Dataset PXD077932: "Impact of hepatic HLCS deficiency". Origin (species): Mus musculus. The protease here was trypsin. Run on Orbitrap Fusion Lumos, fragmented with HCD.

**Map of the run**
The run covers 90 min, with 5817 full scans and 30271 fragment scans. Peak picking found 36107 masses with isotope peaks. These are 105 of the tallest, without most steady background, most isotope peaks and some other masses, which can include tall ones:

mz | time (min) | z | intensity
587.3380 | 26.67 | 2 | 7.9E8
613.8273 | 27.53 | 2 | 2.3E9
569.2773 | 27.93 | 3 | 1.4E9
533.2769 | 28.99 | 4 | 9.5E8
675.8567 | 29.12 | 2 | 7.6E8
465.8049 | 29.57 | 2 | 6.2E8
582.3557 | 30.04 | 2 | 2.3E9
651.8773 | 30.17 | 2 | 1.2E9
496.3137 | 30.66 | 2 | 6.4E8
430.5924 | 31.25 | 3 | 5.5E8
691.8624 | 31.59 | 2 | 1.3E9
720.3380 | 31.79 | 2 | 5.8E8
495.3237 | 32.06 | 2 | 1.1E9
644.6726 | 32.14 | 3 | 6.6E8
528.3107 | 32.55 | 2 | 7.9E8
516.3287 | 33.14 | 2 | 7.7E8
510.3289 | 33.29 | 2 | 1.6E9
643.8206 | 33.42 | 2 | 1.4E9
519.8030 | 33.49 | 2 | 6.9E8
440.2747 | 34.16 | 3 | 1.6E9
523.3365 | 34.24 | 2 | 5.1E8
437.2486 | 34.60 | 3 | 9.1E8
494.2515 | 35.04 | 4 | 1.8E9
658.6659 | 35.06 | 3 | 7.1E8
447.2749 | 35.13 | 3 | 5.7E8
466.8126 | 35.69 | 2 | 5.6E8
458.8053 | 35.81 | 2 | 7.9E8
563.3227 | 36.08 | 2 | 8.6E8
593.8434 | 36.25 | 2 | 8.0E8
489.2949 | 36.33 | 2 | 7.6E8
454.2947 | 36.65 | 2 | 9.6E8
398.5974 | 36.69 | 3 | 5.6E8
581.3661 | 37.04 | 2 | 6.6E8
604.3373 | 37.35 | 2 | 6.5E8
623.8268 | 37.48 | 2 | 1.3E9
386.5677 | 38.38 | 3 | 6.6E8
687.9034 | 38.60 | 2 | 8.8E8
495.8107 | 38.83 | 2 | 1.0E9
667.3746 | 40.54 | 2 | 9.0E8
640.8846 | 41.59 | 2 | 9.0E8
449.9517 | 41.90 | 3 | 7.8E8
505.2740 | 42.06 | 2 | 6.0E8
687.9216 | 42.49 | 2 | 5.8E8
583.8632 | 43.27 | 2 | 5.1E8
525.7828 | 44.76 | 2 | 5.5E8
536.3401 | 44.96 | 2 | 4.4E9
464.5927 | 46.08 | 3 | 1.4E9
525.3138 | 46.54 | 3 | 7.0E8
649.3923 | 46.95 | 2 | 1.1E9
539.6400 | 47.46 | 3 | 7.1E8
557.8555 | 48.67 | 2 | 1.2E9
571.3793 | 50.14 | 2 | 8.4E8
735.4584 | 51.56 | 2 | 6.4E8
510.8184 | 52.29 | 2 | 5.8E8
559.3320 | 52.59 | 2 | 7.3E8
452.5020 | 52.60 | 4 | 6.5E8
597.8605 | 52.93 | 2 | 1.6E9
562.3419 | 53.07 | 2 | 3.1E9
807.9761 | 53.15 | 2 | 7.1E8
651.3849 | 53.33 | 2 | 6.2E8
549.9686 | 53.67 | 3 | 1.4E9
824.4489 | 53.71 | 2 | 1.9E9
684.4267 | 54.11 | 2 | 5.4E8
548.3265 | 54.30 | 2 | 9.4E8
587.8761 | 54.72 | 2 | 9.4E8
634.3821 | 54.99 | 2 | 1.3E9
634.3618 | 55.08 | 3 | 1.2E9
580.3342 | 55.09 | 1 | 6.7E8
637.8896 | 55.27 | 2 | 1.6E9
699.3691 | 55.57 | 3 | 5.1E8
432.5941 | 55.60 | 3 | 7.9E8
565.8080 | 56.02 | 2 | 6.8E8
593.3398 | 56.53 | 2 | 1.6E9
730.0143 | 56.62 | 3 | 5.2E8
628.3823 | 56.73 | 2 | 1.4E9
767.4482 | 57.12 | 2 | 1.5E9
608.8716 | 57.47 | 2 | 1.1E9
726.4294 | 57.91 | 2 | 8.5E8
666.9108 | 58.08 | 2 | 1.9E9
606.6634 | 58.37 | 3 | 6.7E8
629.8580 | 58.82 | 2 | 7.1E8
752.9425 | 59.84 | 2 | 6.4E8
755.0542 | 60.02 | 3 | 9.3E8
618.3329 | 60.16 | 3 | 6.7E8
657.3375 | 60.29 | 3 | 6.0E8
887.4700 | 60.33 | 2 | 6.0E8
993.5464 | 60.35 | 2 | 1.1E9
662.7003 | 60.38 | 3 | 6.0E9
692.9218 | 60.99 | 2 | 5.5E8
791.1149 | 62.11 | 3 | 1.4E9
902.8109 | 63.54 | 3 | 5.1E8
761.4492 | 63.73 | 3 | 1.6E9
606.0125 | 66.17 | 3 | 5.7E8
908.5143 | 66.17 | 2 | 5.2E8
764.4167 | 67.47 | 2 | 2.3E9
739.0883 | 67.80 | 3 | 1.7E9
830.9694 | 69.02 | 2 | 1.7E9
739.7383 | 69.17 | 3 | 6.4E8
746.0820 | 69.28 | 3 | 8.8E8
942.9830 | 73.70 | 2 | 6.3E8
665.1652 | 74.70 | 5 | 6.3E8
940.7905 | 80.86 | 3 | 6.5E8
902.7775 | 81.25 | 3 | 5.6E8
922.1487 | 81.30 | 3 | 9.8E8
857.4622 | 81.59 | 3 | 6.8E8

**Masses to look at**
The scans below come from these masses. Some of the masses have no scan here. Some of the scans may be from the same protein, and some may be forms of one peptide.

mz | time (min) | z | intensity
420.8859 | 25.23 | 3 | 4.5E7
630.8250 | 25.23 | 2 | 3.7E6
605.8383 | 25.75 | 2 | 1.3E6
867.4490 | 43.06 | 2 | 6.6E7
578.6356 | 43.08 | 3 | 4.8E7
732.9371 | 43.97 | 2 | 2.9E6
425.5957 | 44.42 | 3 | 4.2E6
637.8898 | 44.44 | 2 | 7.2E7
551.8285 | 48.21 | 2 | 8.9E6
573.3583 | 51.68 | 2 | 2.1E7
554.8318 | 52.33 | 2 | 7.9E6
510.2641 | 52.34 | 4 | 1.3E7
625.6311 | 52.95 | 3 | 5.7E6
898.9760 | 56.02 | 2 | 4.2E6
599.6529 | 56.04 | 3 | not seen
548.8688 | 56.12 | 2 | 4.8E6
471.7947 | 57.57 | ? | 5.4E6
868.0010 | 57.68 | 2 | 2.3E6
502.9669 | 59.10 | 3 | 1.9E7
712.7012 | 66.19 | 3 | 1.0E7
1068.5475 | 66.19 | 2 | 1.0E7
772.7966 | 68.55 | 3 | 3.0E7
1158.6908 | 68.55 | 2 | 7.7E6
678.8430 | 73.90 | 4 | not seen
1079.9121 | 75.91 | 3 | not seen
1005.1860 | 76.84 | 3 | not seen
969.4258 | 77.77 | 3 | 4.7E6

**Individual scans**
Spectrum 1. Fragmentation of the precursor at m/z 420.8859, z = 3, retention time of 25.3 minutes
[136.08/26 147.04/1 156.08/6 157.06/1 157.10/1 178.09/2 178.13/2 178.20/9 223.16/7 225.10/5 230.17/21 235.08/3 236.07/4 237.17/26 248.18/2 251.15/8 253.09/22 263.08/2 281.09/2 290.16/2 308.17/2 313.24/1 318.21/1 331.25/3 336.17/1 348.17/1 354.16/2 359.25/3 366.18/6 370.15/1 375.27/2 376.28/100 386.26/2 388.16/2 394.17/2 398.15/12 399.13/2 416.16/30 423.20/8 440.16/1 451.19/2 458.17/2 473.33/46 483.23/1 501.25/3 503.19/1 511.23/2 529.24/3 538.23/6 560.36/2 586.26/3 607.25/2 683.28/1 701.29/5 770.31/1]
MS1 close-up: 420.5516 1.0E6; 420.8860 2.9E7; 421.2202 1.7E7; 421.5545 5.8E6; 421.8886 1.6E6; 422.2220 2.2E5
Assignment: YDHLGDSPK(tmt) - very high
Source protein: NADH-ubiquinone oxidoreductase 75 kDa subunit, mitochondrial (Ndufs1, Q91VD9)
Matched peaks:
mz,ion
136.08,immonium Y
223.16,internal HL-CO
225.10,internal DH-CO
230.17,whole tag
237.17,y2^2
251.15,internal HL
253.09,internal DH
308.17,internal HLG
359.25,y1-NH3
366.18,internal DHL
376.28,y1
388.16,a3
398.15,b3-H2O
416.16,b3
423.20,internal DHLG
473.33,y2
501.25,a4
511.23,b4-H2O
529.24,b4
560.36,y3
586.26,b5
683.28,b6-H2O
701.29,b6
770.31,b7-H2O

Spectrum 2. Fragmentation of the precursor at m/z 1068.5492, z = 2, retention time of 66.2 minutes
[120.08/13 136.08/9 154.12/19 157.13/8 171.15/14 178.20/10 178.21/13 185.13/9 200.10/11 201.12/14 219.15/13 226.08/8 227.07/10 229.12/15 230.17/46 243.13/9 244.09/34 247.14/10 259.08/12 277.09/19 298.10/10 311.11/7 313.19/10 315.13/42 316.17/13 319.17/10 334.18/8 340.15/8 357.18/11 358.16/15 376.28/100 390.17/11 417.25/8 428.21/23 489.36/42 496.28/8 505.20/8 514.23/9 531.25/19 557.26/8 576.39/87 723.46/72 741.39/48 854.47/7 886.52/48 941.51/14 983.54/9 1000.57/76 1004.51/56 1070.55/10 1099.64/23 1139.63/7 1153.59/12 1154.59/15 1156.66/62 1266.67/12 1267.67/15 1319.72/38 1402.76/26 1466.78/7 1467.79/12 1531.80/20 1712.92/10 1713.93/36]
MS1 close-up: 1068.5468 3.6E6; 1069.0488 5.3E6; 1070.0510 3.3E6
Assignment: IAQDLEM(ox)YGVNYFSIK(tmt) - very high
Source protein: Moesin (Msn, P26041)
Matched peaks:
mz,ion
120.08,immonium F
136.08,immonium Y
157.13,a2
185.13,b2
200.10,internal AQ
201.12,internal SI
229.12,internal DL
230.17,whole tag
243.13,internal LE
244.09,internal QD
259.08,internal EM(ox)-H2O
277.09,internal EM(ox)
311.11,internal M(ox)Y
313.19,b3
315.13,internal AQD
340.15,internal DLE-H2O
357.18,internal QDL
358.16,internal DLE
376.28,y1
390.17,internal LEM(ox)
428.21,b4
489.36,y2
505.20,internal DLEM(ox)
576.39,y3
723.46,y4
886.52,y5
983.54,y6-NH3
1000.57,y6
1099.64,y7
1139.63,y8-NH3
1156.66,y8
1319.72,y9
1402.76,y10-CH4SO
1531.80,y11-CH4SO

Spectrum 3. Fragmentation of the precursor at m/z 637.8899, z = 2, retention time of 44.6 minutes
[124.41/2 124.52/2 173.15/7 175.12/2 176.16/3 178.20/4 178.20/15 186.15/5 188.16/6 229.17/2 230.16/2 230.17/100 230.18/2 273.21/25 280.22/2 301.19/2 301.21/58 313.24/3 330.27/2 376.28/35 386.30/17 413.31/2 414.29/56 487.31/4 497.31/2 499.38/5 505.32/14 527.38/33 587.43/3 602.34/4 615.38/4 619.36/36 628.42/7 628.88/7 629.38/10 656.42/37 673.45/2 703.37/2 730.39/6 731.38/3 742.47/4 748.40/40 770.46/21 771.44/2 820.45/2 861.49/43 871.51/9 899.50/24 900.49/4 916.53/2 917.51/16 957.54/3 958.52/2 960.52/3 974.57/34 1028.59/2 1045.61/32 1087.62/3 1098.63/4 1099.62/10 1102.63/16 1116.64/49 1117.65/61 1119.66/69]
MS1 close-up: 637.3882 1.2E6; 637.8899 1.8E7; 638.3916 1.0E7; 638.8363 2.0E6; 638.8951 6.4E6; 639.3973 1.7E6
Assignment: (tmt)-ALLENEK(tmt) - very high
Source protein: Moesin (Msn, P26041)
Matched peaks:
mz,ion
230.17,whole tag
273.21,a1
301.21,b1
376.28,y1
386.30,a2
414.29,b2
487.31,y2-H2O
499.38,a3
505.32,y2
527.38,b3
602.34,y3-NH3
619.36,y3
628.42,a4
628.88,parent-H2O^2
629.38,parent-NH3^2
656.42,b4
730.39,y4-H2O
731.38,y4-NH3
742.47,a5
748.40,y4
770.46,b5
861.49,y5
871.51,a6
899.50,b6
957.54,y6-NH3
974.57,y6

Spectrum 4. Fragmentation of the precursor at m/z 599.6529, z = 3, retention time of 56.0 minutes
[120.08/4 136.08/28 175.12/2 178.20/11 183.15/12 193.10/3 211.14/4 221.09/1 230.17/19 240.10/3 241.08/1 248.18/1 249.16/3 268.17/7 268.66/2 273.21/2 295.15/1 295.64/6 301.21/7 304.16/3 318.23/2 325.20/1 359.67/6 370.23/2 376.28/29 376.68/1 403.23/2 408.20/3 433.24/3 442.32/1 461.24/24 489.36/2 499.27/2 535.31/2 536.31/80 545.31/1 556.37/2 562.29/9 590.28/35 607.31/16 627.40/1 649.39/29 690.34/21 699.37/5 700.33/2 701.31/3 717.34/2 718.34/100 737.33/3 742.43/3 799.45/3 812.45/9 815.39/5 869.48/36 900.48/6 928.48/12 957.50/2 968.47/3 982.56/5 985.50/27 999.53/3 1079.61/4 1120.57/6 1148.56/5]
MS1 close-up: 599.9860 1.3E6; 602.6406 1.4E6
Assignment: (tmt)-AC(cam)EQPLGYIC(cam)K(tmt) - very high
Source protein: Macrophage mannose receptor 1 (Mrc1, Q61830)
Matched peaks:
mz,ion
136.08,immonium Y
183.15,internal PL-CO
193.10,internal GY-CO
211.14,internal PL
221.09,internal GY
230.17,whole tag
268.17,internal PLG
268.66,y2^2
273.21,a1
301.21,b1
325.20,y3^2
376.28,y1
433.24,a2
461.24,b2
536.31,y2
562.29,a3
590.28,b3
649.39,y3
690.34,a4
700.33,b4-H2O
701.31,b4-NH3
718.34,b4
812.45,y4
815.39,b5
869.48,y5
900.48,a6
928.48,b6
957.50,a7
968.47,b7-NH3
982.56,y6
985.50,b7
1079.61,y7
1120.57,a8
1148.56,b8

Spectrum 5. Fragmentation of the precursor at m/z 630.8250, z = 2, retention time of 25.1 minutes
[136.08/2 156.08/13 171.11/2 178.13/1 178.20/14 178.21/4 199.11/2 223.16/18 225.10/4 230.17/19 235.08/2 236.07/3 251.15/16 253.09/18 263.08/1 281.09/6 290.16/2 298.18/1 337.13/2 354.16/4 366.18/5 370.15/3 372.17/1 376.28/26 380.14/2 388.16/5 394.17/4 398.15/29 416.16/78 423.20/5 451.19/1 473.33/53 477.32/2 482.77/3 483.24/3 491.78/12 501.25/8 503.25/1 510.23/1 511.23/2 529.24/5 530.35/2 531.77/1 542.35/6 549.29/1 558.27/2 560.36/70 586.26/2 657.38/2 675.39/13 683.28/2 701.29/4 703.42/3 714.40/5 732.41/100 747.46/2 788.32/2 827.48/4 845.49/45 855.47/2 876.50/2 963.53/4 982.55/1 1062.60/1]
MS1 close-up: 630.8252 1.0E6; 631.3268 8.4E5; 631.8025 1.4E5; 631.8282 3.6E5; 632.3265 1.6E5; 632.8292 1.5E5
The same neutral mass as scan 1, at another charge and at about the same time. Shared peaks include that scan's b3, b4, b5, b6, y1, y2 and y3.
Assignment: YDHLGDSPK(tmt) - very high
Source protein: NADH-ubiquinone oxidoreductase 75 kDa subunit, mitochondrial (Ndufs1, Q91VD9)
Matched peaks:
mz,ion
136.08,immonium Y
171.11,internal LG
223.16,internal HL-CO
225.10,internal DH-CO
230.17,whole tag
251.15,internal HL
253.09,internal DH
366.18,internal DHL
376.28,y1
388.16,a3
398.15,b3-H2O
416.16,b3
423.20,internal DHLG
473.33,y2
482.77,y7-H2O^2
491.78,y7^2
501.25,a4
511.23,b4-H2O
529.24,b4
542.35,y3-H2O
549.29,y8^2
558.27,a5
560.36,y3
586.26,b5
657.38,y4-H2O
675.39,y4
683.28,b6-H2O
701.29,b6
714.40,y5-H2O
732.41,y5
788.32,b7
827.48,y6-H2O
845.49,y6
982.55,y7

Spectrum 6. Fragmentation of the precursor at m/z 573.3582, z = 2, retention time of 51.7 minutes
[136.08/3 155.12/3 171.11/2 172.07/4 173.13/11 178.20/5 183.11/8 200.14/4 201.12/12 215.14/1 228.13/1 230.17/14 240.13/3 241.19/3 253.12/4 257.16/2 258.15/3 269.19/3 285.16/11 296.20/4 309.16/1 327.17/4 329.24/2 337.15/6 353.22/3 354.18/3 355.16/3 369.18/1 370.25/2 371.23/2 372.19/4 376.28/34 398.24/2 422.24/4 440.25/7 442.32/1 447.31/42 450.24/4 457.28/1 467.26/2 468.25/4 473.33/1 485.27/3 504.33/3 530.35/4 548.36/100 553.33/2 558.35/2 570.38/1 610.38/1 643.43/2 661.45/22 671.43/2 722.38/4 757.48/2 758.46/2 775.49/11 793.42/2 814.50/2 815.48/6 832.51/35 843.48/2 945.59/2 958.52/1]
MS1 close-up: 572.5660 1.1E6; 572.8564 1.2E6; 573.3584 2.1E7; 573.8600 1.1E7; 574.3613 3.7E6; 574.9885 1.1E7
Assignment: LSIGNITAK(tmt) - very high
Source protein: Adaptin ear-binding coat-associated protein 1 (Necap1, Q9CR95)
Matched peaks:
mz,ion
171.11,internal IG
172.07,internal GN
173.13,a2
183.11,b2-H2O
200.14,internal NI-CO
201.12,b2
215.14,internal IT
228.13,internal NI
230.17,whole tag
240.13,internal SIG-H2O
258.15,internal SIG
285.16,internal IGN
296.20,b3-H2O
353.22,b4-H2O
371.23,b4
372.19,internal SIGN
376.28,y1
398.24,internal IGNI
447.31,y2
457.28,a5
467.26,b5-H2O
468.25,b5-NH3
485.27,b5
530.35,y3-H2O
548.36,y3
643.43,y4-H2O
661.45,y4
757.48,y5-H2O
758.46,y5-NH3
775.49,y5
814.50,y6-H2O
815.48,y6-NH3
832.51,y6
945.59,y7

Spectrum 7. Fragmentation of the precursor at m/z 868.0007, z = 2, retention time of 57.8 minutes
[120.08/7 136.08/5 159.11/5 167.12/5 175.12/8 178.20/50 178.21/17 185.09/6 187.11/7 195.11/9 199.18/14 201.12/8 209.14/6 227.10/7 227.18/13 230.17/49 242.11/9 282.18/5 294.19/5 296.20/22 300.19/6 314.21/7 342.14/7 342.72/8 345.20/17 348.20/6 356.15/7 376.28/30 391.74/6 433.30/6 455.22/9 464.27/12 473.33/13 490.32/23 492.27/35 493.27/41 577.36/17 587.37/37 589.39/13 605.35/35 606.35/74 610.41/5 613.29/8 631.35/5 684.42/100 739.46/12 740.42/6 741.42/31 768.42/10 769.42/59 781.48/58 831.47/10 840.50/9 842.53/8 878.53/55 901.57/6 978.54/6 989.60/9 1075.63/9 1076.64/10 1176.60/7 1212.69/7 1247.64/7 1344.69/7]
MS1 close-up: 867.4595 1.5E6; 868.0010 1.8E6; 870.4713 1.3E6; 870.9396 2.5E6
Assignment: ASGTGGLSLLPPPPGGK(tmt) - high
Source protein: Adaptin ear-binding coat-associated protein 1 (Necap1, Q9CR95)
Matched peaks:
mz,ion
230.17,whole tag
296.20,internal LSL-H2O
314.21,internal LSL
376.28,y1
433.30,y2
490.32,y3
587.37,y4
613.29,b8-H2O
684.42,y5
781.48,y6
878.53,y7

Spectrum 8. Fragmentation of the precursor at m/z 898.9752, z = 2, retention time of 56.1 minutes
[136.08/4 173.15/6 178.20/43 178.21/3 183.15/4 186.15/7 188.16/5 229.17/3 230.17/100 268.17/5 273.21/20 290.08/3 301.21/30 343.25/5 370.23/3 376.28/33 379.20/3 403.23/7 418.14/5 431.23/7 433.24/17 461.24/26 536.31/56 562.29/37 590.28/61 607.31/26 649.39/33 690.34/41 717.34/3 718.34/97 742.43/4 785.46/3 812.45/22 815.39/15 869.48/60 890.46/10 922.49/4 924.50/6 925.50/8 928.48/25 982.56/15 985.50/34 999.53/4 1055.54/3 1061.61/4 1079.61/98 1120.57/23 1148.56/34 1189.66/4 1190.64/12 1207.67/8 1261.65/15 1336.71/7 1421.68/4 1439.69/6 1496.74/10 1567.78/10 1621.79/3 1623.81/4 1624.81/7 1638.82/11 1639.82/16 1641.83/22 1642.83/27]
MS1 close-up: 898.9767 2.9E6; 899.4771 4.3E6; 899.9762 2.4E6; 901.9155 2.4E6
Same neutral mass as scan 4, in a different charge state and at about the same time. Recurring here: scan 4's b8, y1, y2, y3, y4, y5, y6 and y7.
Assignment: (tmt)-AC(cam)EQPLGYIC(cam)K(tmt) - very high
Source protein: Macrophage mannose receptor 1 (Mrc1, Q61830)
Matched peaks:
mz,ion
136.08,immonium Y
230.17,whole tag
268.17,internal PLG
273.21,a1
290.08,internal C(cam)E
301.21,b1
376.28,y1
418.14,internal C(cam)EQ
431.23,internal PLGY
433.24,a2
461.24,b2
536.31,y2
562.29,a3
590.28,b3
649.39,y3
690.34,a4
718.34,b4
812.45,y4
815.39,b5
869.48,y5
890.46,parent-NH3^2
928.48,b6
982.56,y6
985.50,b7
1079.61,y7
1120.57,a8
1148.56,b8
1190.64,y8-NH3
1207.67,y8
1261.65,b9
1336.71,y9
1421.68,b10
1496.74,y10

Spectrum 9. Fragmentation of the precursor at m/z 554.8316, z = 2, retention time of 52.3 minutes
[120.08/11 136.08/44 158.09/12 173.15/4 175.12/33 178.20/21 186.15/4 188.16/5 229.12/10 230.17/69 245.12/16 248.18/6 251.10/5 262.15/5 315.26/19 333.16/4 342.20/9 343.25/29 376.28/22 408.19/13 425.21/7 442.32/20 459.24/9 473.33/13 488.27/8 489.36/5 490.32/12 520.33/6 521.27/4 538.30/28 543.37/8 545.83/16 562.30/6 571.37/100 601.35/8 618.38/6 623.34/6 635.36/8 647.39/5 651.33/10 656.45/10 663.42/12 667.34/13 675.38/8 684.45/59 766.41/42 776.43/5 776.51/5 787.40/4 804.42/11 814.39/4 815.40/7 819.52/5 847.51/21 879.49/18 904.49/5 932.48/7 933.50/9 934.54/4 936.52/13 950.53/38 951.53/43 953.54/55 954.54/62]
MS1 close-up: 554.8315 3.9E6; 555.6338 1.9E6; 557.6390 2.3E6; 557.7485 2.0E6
Assignment: (tmt)-IVEIYSR - very high
Source protein: GTP cyclohydrolase 1 (Gch1, Q05915)
Matched peaks:
mz,ion
136.08,immonium Y
158.09,y1-NH3
175.12,y1
229.12,internal VE
230.17,whole tag
245.12,y2-NH3
251.10,internal YS
262.15,y2
315.26,a1
342.20,internal VEI
343.25,b1
408.19,y3-NH3
425.21,y3
442.32,b2
521.27,y4-NH3
538.30,y4
543.37,a3
545.83,parent-H2O^2
571.37,b3
656.45,a4
667.34,y5
684.45,b4
766.41,y6
819.52,a5
847.51,b5
934.54,b6

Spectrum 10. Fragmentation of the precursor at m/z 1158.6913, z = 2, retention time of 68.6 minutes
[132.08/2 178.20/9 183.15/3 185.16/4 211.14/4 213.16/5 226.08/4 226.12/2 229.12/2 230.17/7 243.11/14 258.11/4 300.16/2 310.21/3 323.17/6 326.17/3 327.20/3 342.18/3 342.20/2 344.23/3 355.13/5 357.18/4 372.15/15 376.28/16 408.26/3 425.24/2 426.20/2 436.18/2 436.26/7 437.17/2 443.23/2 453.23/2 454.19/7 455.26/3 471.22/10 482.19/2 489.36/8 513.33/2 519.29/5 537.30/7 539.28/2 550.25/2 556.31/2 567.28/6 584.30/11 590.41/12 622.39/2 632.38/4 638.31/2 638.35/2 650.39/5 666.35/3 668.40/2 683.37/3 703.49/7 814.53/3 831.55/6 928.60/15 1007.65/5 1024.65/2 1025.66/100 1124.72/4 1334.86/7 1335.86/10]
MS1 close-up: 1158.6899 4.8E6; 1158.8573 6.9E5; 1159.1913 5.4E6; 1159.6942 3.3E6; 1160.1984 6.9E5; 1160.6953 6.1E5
Assignment: LVNQEVLADPLVPPQLTIK(tmt) - very high
Source protein: NADH-ubiquinone oxidoreductase 75 kDa subunit, mitochondrial (Ndufs1, Q91VD9)
Matched peaks:
mz,ion
183.15,internal PL-CO
185.16,a2
211.14,internal PL
213.16,b2
226.12,internal PQ
229.12,internal EV
230.17,whole tag
243.11,internal NQ
258.11,internal QE
300.16,internal LAD
310.21,internal PLV
323.17,internal PPQ
326.17,internal DPL
327.20,b3
342.18,internal VNQ
342.20,internal EVL
357.18,internal QEV
372.15,internal NQE
376.28,y1
425.24,internal DPLV
436.26,internal PPQL
455.26,b4
471.22,internal VNQE
489.36,y2
537.30,internal PPQLT
556.31,a5
567.28,b5-NH3
584.30,b5
590.41,y3
632.38,internal PLVPPQ
650.39,internal PPQLTI
666.35,b6-NH3
683.37,b6
703.49,y4
814.53,y5-NH3
831.55,y5
928.60,y6
1007.65,y7-H2O
1025.66,y7
1124.72,y8
1334.86,y10
1335.86,y10+i

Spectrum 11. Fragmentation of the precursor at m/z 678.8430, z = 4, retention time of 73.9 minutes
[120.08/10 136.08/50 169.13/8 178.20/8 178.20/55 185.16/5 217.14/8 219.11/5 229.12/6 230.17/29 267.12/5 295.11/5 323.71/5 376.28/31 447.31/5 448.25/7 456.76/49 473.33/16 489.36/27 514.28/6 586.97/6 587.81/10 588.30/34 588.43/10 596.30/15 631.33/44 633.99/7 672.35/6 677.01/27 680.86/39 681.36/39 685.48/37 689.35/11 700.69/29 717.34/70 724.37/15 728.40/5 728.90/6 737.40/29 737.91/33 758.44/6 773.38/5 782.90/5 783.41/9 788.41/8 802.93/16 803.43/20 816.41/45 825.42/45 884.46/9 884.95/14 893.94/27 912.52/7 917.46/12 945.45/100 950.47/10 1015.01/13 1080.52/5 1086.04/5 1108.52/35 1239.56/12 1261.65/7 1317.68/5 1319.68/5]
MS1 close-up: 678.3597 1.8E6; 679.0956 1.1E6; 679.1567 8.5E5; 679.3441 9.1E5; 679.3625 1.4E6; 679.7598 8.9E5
Assignment: (tmt)-WGDEVEYMLVSFDHENRK(tmt) - very high
Source protein: Glutamate--cysteine ligase catalytic subunit (Gclc, P97494)
Matched peaks:
mz,ion
120.08,immonium F
136.08,immonium Y
229.12,internal EV
230.17,whole tag
267.12,internal YM-CO
295.11,internal YM
323.71,y3^2
376.28,y1
448.25,y5-NH3^2
456.76,y5^2
514.28,y6^2
587.81,y7^2
588.30,b3
631.33,y8^2
672.35,y9-NH3^2
680.86,y9^2
681.36,y9^2+i
689.35,a4
717.34,b4
728.40,y10-H2O^2
728.90,y10-NH3^2
737.40,y10^2
737.91,y10^2+i
758.44,y4-NH3
788.41,a5
802.93,y11^2
803.43,y11^2+i
816.41,b5
884.46,y12^2
884.95,y12^2+i
912.52,y5
917.46,a6
945.45,b6
1080.52,a7
1108.52,b7
1239.56,b8
1261.65,y8

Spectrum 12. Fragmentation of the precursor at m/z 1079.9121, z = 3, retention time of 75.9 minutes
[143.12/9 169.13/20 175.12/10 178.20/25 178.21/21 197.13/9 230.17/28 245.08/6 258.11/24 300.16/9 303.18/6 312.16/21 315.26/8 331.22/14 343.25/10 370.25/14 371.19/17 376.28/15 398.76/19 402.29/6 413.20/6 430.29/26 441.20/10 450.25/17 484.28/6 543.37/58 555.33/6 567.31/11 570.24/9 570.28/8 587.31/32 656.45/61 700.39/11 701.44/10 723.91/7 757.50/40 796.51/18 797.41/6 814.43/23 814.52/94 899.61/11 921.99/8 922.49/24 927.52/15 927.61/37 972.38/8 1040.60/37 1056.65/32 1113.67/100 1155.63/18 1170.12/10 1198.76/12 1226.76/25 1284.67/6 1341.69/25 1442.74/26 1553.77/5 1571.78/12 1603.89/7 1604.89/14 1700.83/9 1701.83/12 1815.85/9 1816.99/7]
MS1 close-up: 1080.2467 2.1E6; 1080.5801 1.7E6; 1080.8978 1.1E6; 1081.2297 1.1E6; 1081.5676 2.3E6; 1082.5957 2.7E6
Assignment: (tmt)-TVLLTGLEGIPVDEETGEDLLNIHFQR - very high
Source protein: N-myc-interactor (Nmi, O35309)
Matched peaks:
mz,ion
169.13,internal PV-CO
175.12,y1
197.13,internal PV
230.17,whole tag
245.08,internal DE
300.16,internal GLE
303.18,y2
312.16,internal PVD
331.22,b1
402.29,a2
430.29,b2
441.20,internal PVDE
450.25,y3
543.37,b3
570.24,internal PVDEE
570.28,y4-NH3
587.31,y4
656.45,b4
700.39,y5
757.50,b5
796.51,b6-H2O
797.41,y6-NH3
814.43,y6
814.52,b6
899.61,a7
927.52,y7
927.61,b7
1040.60,y8
1056.65,b8
1113.67,b9
1155.63,y9
1198.76,a10
1226.76,b10
1284.67,y10
1341.69,y11
1442.74,y12
1553.77,y13-H2O
1571.78,y13
1700.83,y14
1701.83,y14+i
1815.85,y15

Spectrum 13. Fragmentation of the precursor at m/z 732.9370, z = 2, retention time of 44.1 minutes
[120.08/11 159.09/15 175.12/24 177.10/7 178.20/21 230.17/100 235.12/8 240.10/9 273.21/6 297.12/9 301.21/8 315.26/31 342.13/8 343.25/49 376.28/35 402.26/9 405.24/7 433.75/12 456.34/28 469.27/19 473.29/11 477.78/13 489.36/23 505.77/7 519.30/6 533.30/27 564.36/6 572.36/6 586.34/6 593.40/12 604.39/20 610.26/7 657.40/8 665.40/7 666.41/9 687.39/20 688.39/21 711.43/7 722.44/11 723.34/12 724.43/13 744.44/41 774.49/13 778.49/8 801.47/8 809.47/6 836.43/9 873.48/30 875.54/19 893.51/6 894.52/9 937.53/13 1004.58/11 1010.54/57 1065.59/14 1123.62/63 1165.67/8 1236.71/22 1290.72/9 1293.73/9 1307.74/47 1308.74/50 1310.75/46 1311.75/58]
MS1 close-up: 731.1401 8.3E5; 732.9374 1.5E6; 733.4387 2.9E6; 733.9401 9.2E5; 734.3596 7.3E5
Assignment: (tmt)-ATAVDITTSK(tmt) - high
Source protein: Heat shock 70 kDa protein 12A (Hspa12a, Q8K0U4)
Matched peaks:
mz,ion
230.17,whole tag
273.21,a1
301.21,b1
376.28,y1
402.26,b2
473.29,b3
564.36,y3
572.36,b4
665.40,y4
687.39,b5
778.49,y5
893.51,y6
Another precursor seems to contribute: (tmt)-IIHESGAQILR (2+), giving y1 175.12, b2 456.34, b3 593.40, y6 657.40, b4 722.44, y7 744.44, b5 809.47, y8 873.48, b7 937.53, y9 1010.54, b8 1065.59, y10 1123.62

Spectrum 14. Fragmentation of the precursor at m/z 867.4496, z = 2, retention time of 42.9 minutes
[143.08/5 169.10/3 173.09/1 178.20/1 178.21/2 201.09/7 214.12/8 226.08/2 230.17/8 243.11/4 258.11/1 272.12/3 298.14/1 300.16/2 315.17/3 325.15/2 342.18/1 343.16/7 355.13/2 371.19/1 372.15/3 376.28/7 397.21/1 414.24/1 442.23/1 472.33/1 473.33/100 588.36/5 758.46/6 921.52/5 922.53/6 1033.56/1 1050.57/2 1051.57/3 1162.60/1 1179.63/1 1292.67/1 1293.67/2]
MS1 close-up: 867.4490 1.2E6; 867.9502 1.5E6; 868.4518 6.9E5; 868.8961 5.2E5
Assignment: AAAEVNQEYGLDPK(tmt) - very high
Source protein: Fumarate hydratase, mitochondrial (Fh, P97807)
Matched peaks:
mz,ion
143.08,b2
173.09,internal AE-CO
201.09,internal AE
214.12,b3
230.17,whole tag
243.11,internal NQ
258.11,internal QE
272.12,internal AAE
300.16,internal AEV
315.17,a4
325.15,b4-H2O
342.18,internal VNQ
343.16,b4
371.19,internal AAEV
372.15,internal NQE
376.28,y1
414.24,a5
442.23,b5
473.33,y2
588.36,y3
758.46,y5
921.52,y6
922.53,y6+i
1050.57,y7
1292.67,y9

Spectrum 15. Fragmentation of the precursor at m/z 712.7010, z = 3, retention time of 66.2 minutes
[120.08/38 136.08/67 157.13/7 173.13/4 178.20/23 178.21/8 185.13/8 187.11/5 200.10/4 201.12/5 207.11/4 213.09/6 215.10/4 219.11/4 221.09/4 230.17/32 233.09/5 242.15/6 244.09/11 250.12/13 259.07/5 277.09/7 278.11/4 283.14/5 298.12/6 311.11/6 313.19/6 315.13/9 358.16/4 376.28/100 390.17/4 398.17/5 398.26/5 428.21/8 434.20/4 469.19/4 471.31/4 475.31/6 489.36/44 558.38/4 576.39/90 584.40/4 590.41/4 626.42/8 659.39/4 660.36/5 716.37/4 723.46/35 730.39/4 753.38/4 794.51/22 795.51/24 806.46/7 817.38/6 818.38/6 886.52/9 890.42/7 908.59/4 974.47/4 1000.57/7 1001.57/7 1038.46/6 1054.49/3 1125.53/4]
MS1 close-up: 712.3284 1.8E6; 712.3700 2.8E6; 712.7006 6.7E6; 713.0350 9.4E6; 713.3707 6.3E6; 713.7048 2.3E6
The same neutral mass as scan 2, at another charge and at about the same time. The peaks in common include scan 2's b3, b4, y1, y2, y3, y4, y5 and y6.
Assignment: IAQDLEM(ox)YGVNYFSIK(tmt) - very high
Source protein: Moesin (Msn, P26041)
Matched peaks:
mz,ion
120.08,immonium F
136.08,immonium Y
157.13,a2
173.13,internal SI-CO
185.13,b2
200.10,internal AQ
201.12,internal SI
221.09,internal YG
230.17,whole tag
244.09,internal QD
250.12,internal NY-CO
259.07,internal EM(ox)-H2O
277.09,internal EM(ox)
278.11,internal NY
311.11,internal M(ox)Y
313.19,b3
315.13,internal AQD
358.16,internal DLE
376.28,y1
390.17,internal LEM(ox)
428.21,b4
434.20,internal YGVN
489.36,y2
558.38,y3-H2O
576.39,y3
723.46,y4
753.38,b7-CH4SO
817.38,b7
818.38,b7+i
886.52,y5
1000.57,y6
1001.57,y6+i

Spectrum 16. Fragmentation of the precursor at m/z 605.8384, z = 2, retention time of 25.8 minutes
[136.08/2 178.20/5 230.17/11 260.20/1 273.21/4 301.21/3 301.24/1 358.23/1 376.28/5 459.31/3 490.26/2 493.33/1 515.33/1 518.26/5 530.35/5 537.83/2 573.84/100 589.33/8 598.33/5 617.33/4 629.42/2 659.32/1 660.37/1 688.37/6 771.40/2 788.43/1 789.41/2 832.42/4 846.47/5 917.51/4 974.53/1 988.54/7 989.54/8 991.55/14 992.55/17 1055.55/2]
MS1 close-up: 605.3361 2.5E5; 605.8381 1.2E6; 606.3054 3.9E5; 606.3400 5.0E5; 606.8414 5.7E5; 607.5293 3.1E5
Assignment: (tmt)-AGC(cam)VAM(ox)K(tmt) - high
Source protein: Macrophage mannose receptor 1 (Mrc1, Q61830)
Matched peaks:
mz,ion
230.17,whole tag
273.21,a1
301.21,b1
358.23,b2
376.28,y1
459.31,y2-CH4SO
490.26,a3
518.26,b3
530.35,y3-CH4SO
573.84,parent-CH4SO^2
589.33,a4
617.33,b4
629.42,y4-CH4SO
660.37,a5
688.37,b5
771.40,b6-CH4SO
846.47,y6-CH4SO

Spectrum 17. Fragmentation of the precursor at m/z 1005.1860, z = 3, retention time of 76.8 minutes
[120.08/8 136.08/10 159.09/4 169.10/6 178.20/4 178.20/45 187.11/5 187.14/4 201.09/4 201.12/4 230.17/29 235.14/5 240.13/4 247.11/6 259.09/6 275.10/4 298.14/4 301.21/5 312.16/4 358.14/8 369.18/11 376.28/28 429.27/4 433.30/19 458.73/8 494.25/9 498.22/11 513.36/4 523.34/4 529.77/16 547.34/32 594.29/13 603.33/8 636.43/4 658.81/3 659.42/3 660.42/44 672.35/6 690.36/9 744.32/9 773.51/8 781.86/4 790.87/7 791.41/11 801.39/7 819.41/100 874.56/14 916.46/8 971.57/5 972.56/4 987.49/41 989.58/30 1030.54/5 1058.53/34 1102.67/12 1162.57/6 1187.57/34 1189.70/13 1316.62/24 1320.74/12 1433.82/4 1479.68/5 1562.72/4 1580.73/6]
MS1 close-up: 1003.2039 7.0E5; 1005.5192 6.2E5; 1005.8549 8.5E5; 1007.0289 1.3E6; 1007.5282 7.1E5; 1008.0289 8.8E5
Assignment: (tmt)-AQSSSEPAAEEYTLMSIDTIINGK(tmt) - very high
Source protein: Glutamate--cysteine ligase catalytic subunit (Gclc, P97494)
Matched peaks:
mz,ion
136.08,immonium Y
169.10,internal PA
201.09,internal AE
201.12,internal SI
230.17,whole tag
240.13,internal PAA
259.09,internal EE
298.14,internal EPA
301.21,b1
369.18,internal EPAA
376.28,y1
429.27,b2
433.30,y2
498.22,internal PAAEE
547.34,y3
603.33,b4
660.42,y4
672.35,b5-H2O
690.36,b5
773.51,y5
791.41,a6
801.39,b6-H2O
819.41,b6
874.56,y6
916.46,b7
971.57,y7-H2O
972.56,y7-NH3
987.49,b8
989.58,y7
1030.54,a9
1058.53,b9
1102.67,y8
1187.57,b10
1189.70,y9
1316.62,b11
1320.74,y10
1433.82,y11
1479.68,b12
1562.72,b13-H2O
1580.73,b13

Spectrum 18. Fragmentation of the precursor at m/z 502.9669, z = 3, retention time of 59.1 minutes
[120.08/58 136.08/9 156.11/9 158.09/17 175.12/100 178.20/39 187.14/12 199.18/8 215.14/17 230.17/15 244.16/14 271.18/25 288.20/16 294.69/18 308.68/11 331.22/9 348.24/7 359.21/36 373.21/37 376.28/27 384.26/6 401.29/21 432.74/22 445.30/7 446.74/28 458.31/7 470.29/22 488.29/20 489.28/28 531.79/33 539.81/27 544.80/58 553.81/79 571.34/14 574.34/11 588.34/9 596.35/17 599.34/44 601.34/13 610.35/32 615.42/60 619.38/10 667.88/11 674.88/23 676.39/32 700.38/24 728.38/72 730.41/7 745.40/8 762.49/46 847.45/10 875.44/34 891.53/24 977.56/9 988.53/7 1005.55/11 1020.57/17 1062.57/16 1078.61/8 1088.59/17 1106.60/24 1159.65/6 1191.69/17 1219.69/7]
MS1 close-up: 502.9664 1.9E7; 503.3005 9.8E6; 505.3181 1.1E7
Assignment: (tmt)-TREEFLTLIR - very high
Source protein: GTP cyclohydrolase 1 (Gch1, Q05915)
Matched peaks:
mz,ion
120.08,immonium F
158.09,y1-NH3
175.12,y1
187.14,internal LT-CO
215.14,internal LT
230.17,whole tag
244.16,b2^2
271.18,y2-NH3
288.20,y2
308.68,b3^2
331.22,b1
373.21,b4^2
384.26,y3-NH3
401.29,y3
446.74,b5^2
470.29,b2-NH3
544.80,b7-H2O^2
553.81,b7^2
599.34,b3-NH3
601.34,b8-H2O^2
610.35,b8^2
615.42,y5
728.38,b4-NH3
745.40,b4
762.49,y6
875.44,b5-NH3
891.53,y7
977.56,a6
988.53,b6-NH3
1005.55,b6
1020.57,y8
1078.61,a7
1088.59,b7-H2O
1106.60,b7
1159.65,y9-NH3
1191.69,a8
1219.69,b8

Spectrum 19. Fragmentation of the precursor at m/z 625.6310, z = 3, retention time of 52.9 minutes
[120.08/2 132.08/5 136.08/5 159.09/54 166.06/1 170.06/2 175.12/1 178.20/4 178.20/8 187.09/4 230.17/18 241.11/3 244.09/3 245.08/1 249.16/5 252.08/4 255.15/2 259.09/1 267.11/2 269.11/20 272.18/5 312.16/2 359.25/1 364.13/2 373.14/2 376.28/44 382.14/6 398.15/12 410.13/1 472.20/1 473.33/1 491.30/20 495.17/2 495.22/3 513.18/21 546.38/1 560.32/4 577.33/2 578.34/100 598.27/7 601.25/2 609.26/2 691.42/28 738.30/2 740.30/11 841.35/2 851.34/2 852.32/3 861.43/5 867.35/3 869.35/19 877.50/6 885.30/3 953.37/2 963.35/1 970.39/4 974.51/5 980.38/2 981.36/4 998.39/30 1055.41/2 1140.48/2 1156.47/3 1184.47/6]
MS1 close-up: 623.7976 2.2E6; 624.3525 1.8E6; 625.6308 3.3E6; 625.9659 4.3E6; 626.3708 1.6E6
Assignment: MHEDINEEWISDK(tmt) - very high
Source protein: NADH-ubiquinone oxidoreductase 75 kDa subunit, mitochondrial (Ndufs1, Q91VD9)
Matched peaks:
mz,ion
159.09,immonium W
230.17,whole tag
241.11,a2
244.09,internal NE
245.08,internal ED
259.09,internal EE
267.11,internal HE
269.11,b2
359.25,y1-NH3
364.13,internal HED-H2O
373.14,internal NEE
376.28,y1
382.14,internal HED
398.15,b3
472.20,internal EDIN
491.30,y2
495.17,b4-H2O
495.22,internal HEDI
513.18,b4
560.32,y3-H2O
578.34,y3
691.42,y4
740.30,b6
841.35,a7
851.34,b7-H2O
852.32,b7-NH3
869.35,b7
877.50,y5
970.39,a8
980.38,b8-H2O
981.36,b8-NH3
998.39,b8
1156.47,a9
1184.47,b9

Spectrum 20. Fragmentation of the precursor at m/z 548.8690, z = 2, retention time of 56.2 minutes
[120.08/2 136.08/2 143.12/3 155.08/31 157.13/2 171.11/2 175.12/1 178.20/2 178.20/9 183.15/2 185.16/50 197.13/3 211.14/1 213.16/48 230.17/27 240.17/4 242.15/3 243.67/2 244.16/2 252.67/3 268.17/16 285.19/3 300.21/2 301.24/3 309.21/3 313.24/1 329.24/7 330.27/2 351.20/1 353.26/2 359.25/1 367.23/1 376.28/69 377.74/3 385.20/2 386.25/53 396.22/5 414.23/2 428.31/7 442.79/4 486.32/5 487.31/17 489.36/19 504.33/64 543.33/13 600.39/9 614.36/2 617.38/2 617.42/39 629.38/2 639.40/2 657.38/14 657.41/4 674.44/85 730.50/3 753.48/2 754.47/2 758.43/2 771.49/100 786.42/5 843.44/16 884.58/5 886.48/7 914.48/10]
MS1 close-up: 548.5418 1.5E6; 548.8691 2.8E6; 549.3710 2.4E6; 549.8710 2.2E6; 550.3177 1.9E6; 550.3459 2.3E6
Assignment: VLLPGLQK(tmt) - very high
Source protein: Fumarate hydratase, mitochondrial (Fh, P97807)
Matched peaks:
mz,ion
143.12,internal GL-CO
155.08,internal PG
171.11,internal GL
183.15,internal LP-CO
185.16,a2
211.14,internal LP
213.16,b2
230.17,whole tag
242.15,internal LQ
268.17,internal LPG
359.25,y1-NH3
376.28,y1
377.74,y5-NH3^2
386.25,y5^2
396.22,internal PGLQ
442.79,y6^2
486.32,y2-H2O
487.31,y2-NH3
504.33,y2
600.39,y3-NH3
617.42,y3
657.41,y4-NH3
674.44,y4
754.47,y5-NH3
771.49,y5
884.58,y6

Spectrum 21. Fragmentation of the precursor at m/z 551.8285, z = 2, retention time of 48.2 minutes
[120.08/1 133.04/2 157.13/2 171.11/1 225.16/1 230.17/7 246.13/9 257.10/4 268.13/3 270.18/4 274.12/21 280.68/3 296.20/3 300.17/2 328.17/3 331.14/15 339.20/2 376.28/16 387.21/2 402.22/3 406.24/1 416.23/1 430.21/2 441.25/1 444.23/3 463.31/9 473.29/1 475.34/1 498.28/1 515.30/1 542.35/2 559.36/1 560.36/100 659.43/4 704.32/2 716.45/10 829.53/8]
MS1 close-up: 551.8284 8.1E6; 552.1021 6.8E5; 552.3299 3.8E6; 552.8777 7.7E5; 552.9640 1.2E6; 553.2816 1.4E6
Assignment: LC(cam)LGVPSK(tmt) - very high
Source protein: Macrophage mannose receptor 1 (Mrc1, Q61830)
Matched peaks:
mz,ion
133.04,immonium C(cam)
171.11,internal LG
230.17,whole tag
246.13,a2
270.18,internal LGV
274.12,b2
331.14,internal C(cam)LG
376.28,y1
387.21,b3
416.23,a4
430.21,internal C(cam)LGV
444.23,b4
463.31,y2
542.35,y3-H2O
560.36,y3
659.43,y4
716.45,y5
829.53,y6

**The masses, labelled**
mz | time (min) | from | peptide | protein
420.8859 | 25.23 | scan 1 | YDHLGDSPK(tmt) | Ndufs1
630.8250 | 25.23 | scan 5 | YDHLGDSPK(tmt) | Ndufs1
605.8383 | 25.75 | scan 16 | (tmt)-AGC(cam)VAM(ox)K(tmt) | Mrc1
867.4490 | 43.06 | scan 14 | AAAEVNQEYGLDPK(tmt) | Fh
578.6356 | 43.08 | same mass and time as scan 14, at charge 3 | AAAEVNQEYGLDPK(tmt) | Fh
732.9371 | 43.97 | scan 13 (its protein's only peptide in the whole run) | (tmt)-ATAVDITTSK(tmt) | Hspa12a (rests on one peptide)
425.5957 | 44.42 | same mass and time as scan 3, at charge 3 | (tmt)-ALLENEK(tmt) | Msn
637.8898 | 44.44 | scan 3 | (tmt)-ALLENEK(tmt) | Msn
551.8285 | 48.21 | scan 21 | LC(cam)LGVPSK(tmt) | Mrc1
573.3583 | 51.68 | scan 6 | LSIGNITAK(tmt) | Necap1
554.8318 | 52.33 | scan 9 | (tmt)-IVEIYSR | Gch1
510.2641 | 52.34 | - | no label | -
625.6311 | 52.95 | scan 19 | MHEDINEEWISDK(tmt) | Ndufs1
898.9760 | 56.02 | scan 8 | (tmt)-AC(cam)EQPLGYIC(cam)K(tmt) | Mrc1
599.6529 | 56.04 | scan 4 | (tmt)-AC(cam)EQPLGYIC(cam)K(tmt) | Mrc1
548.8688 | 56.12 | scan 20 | VLLPGLQK(tmt) | Fh
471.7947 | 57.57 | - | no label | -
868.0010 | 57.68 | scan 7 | ASGTGGLSLLPPPPGGK(tmt) | Necap1
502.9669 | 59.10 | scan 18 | (tmt)-TREEFLTLIR | Gch1
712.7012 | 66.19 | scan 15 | IAQDLEM(ox)YGVNYFSIK(tmt) | Msn
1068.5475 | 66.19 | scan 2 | IAQDLEM(ox)YGVNYFSIK(tmt) | Msn
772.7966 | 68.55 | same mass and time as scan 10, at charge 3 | LVNQEVLADPLVPPQLTIK(tmt) | Ndufs1
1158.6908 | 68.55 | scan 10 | LVNQEVLADPLVPPQLTIK(tmt) | Ndufs1
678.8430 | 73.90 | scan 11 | (tmt)-WGDEVEYMLVSFDHENRK(tmt) | Gclc
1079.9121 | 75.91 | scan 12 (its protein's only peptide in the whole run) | (tmt)-TVLLTGLEGIPVDEETGEDLLNIHFQR | Nmi (rests on one peptide)
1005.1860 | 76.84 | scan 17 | (tmt)-AQSSSEPAAEEYTLMSIDTIINGK(tmt) | Gclc
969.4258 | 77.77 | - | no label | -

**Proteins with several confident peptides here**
- Scans 1, 5, 10 and 19: 3 peptides of NADH-ubiquinone oxidoreductase 75 kDa subunit, mitochondrial (Ndufs1, Q91VD9). These scans cover residues 277-289, 442-450 and 674-692 of its 727 residues.
- Scans 2, 3 and 15: 2 peptides of Moesin (Msn, P26041). These scans cover residues 194-209 and 321-327 of its 577 residues.
- Scans 4, 8, 16 and 21: 3 peptides of Macrophage mannose receptor 1 (Mrc1, Q61830). These scans cover residues 73-80, 477-487 and 598-604 of its 1456 residues.
- Scans 6 and 7: 2 peptides of Adaptin ear-binding coat-associated protein 1 (Necap1, Q9CR95). These scans cover residues 161-169 and 178-194 of its 275 residues.
- Scans 9 and 18: 2 peptides of GTP cyclohydrolase 1 (Gch1, Q05915). These scans cover residues 162-168 and 231-240 of its 241 residues.
- Scans 11 and 17: 2 peptides of Glutamate--cysteine ligase catalytic subunit (Gclc, P97494). These scans cover residues 47-64 and 504-527 of its 637 residues.
- Scans 14 and 20: 2 peptides of Fumarate hydratase, mitochondrial (Fh, P97807). These scans cover residues 99-112 and 203-210 of its 507 residues.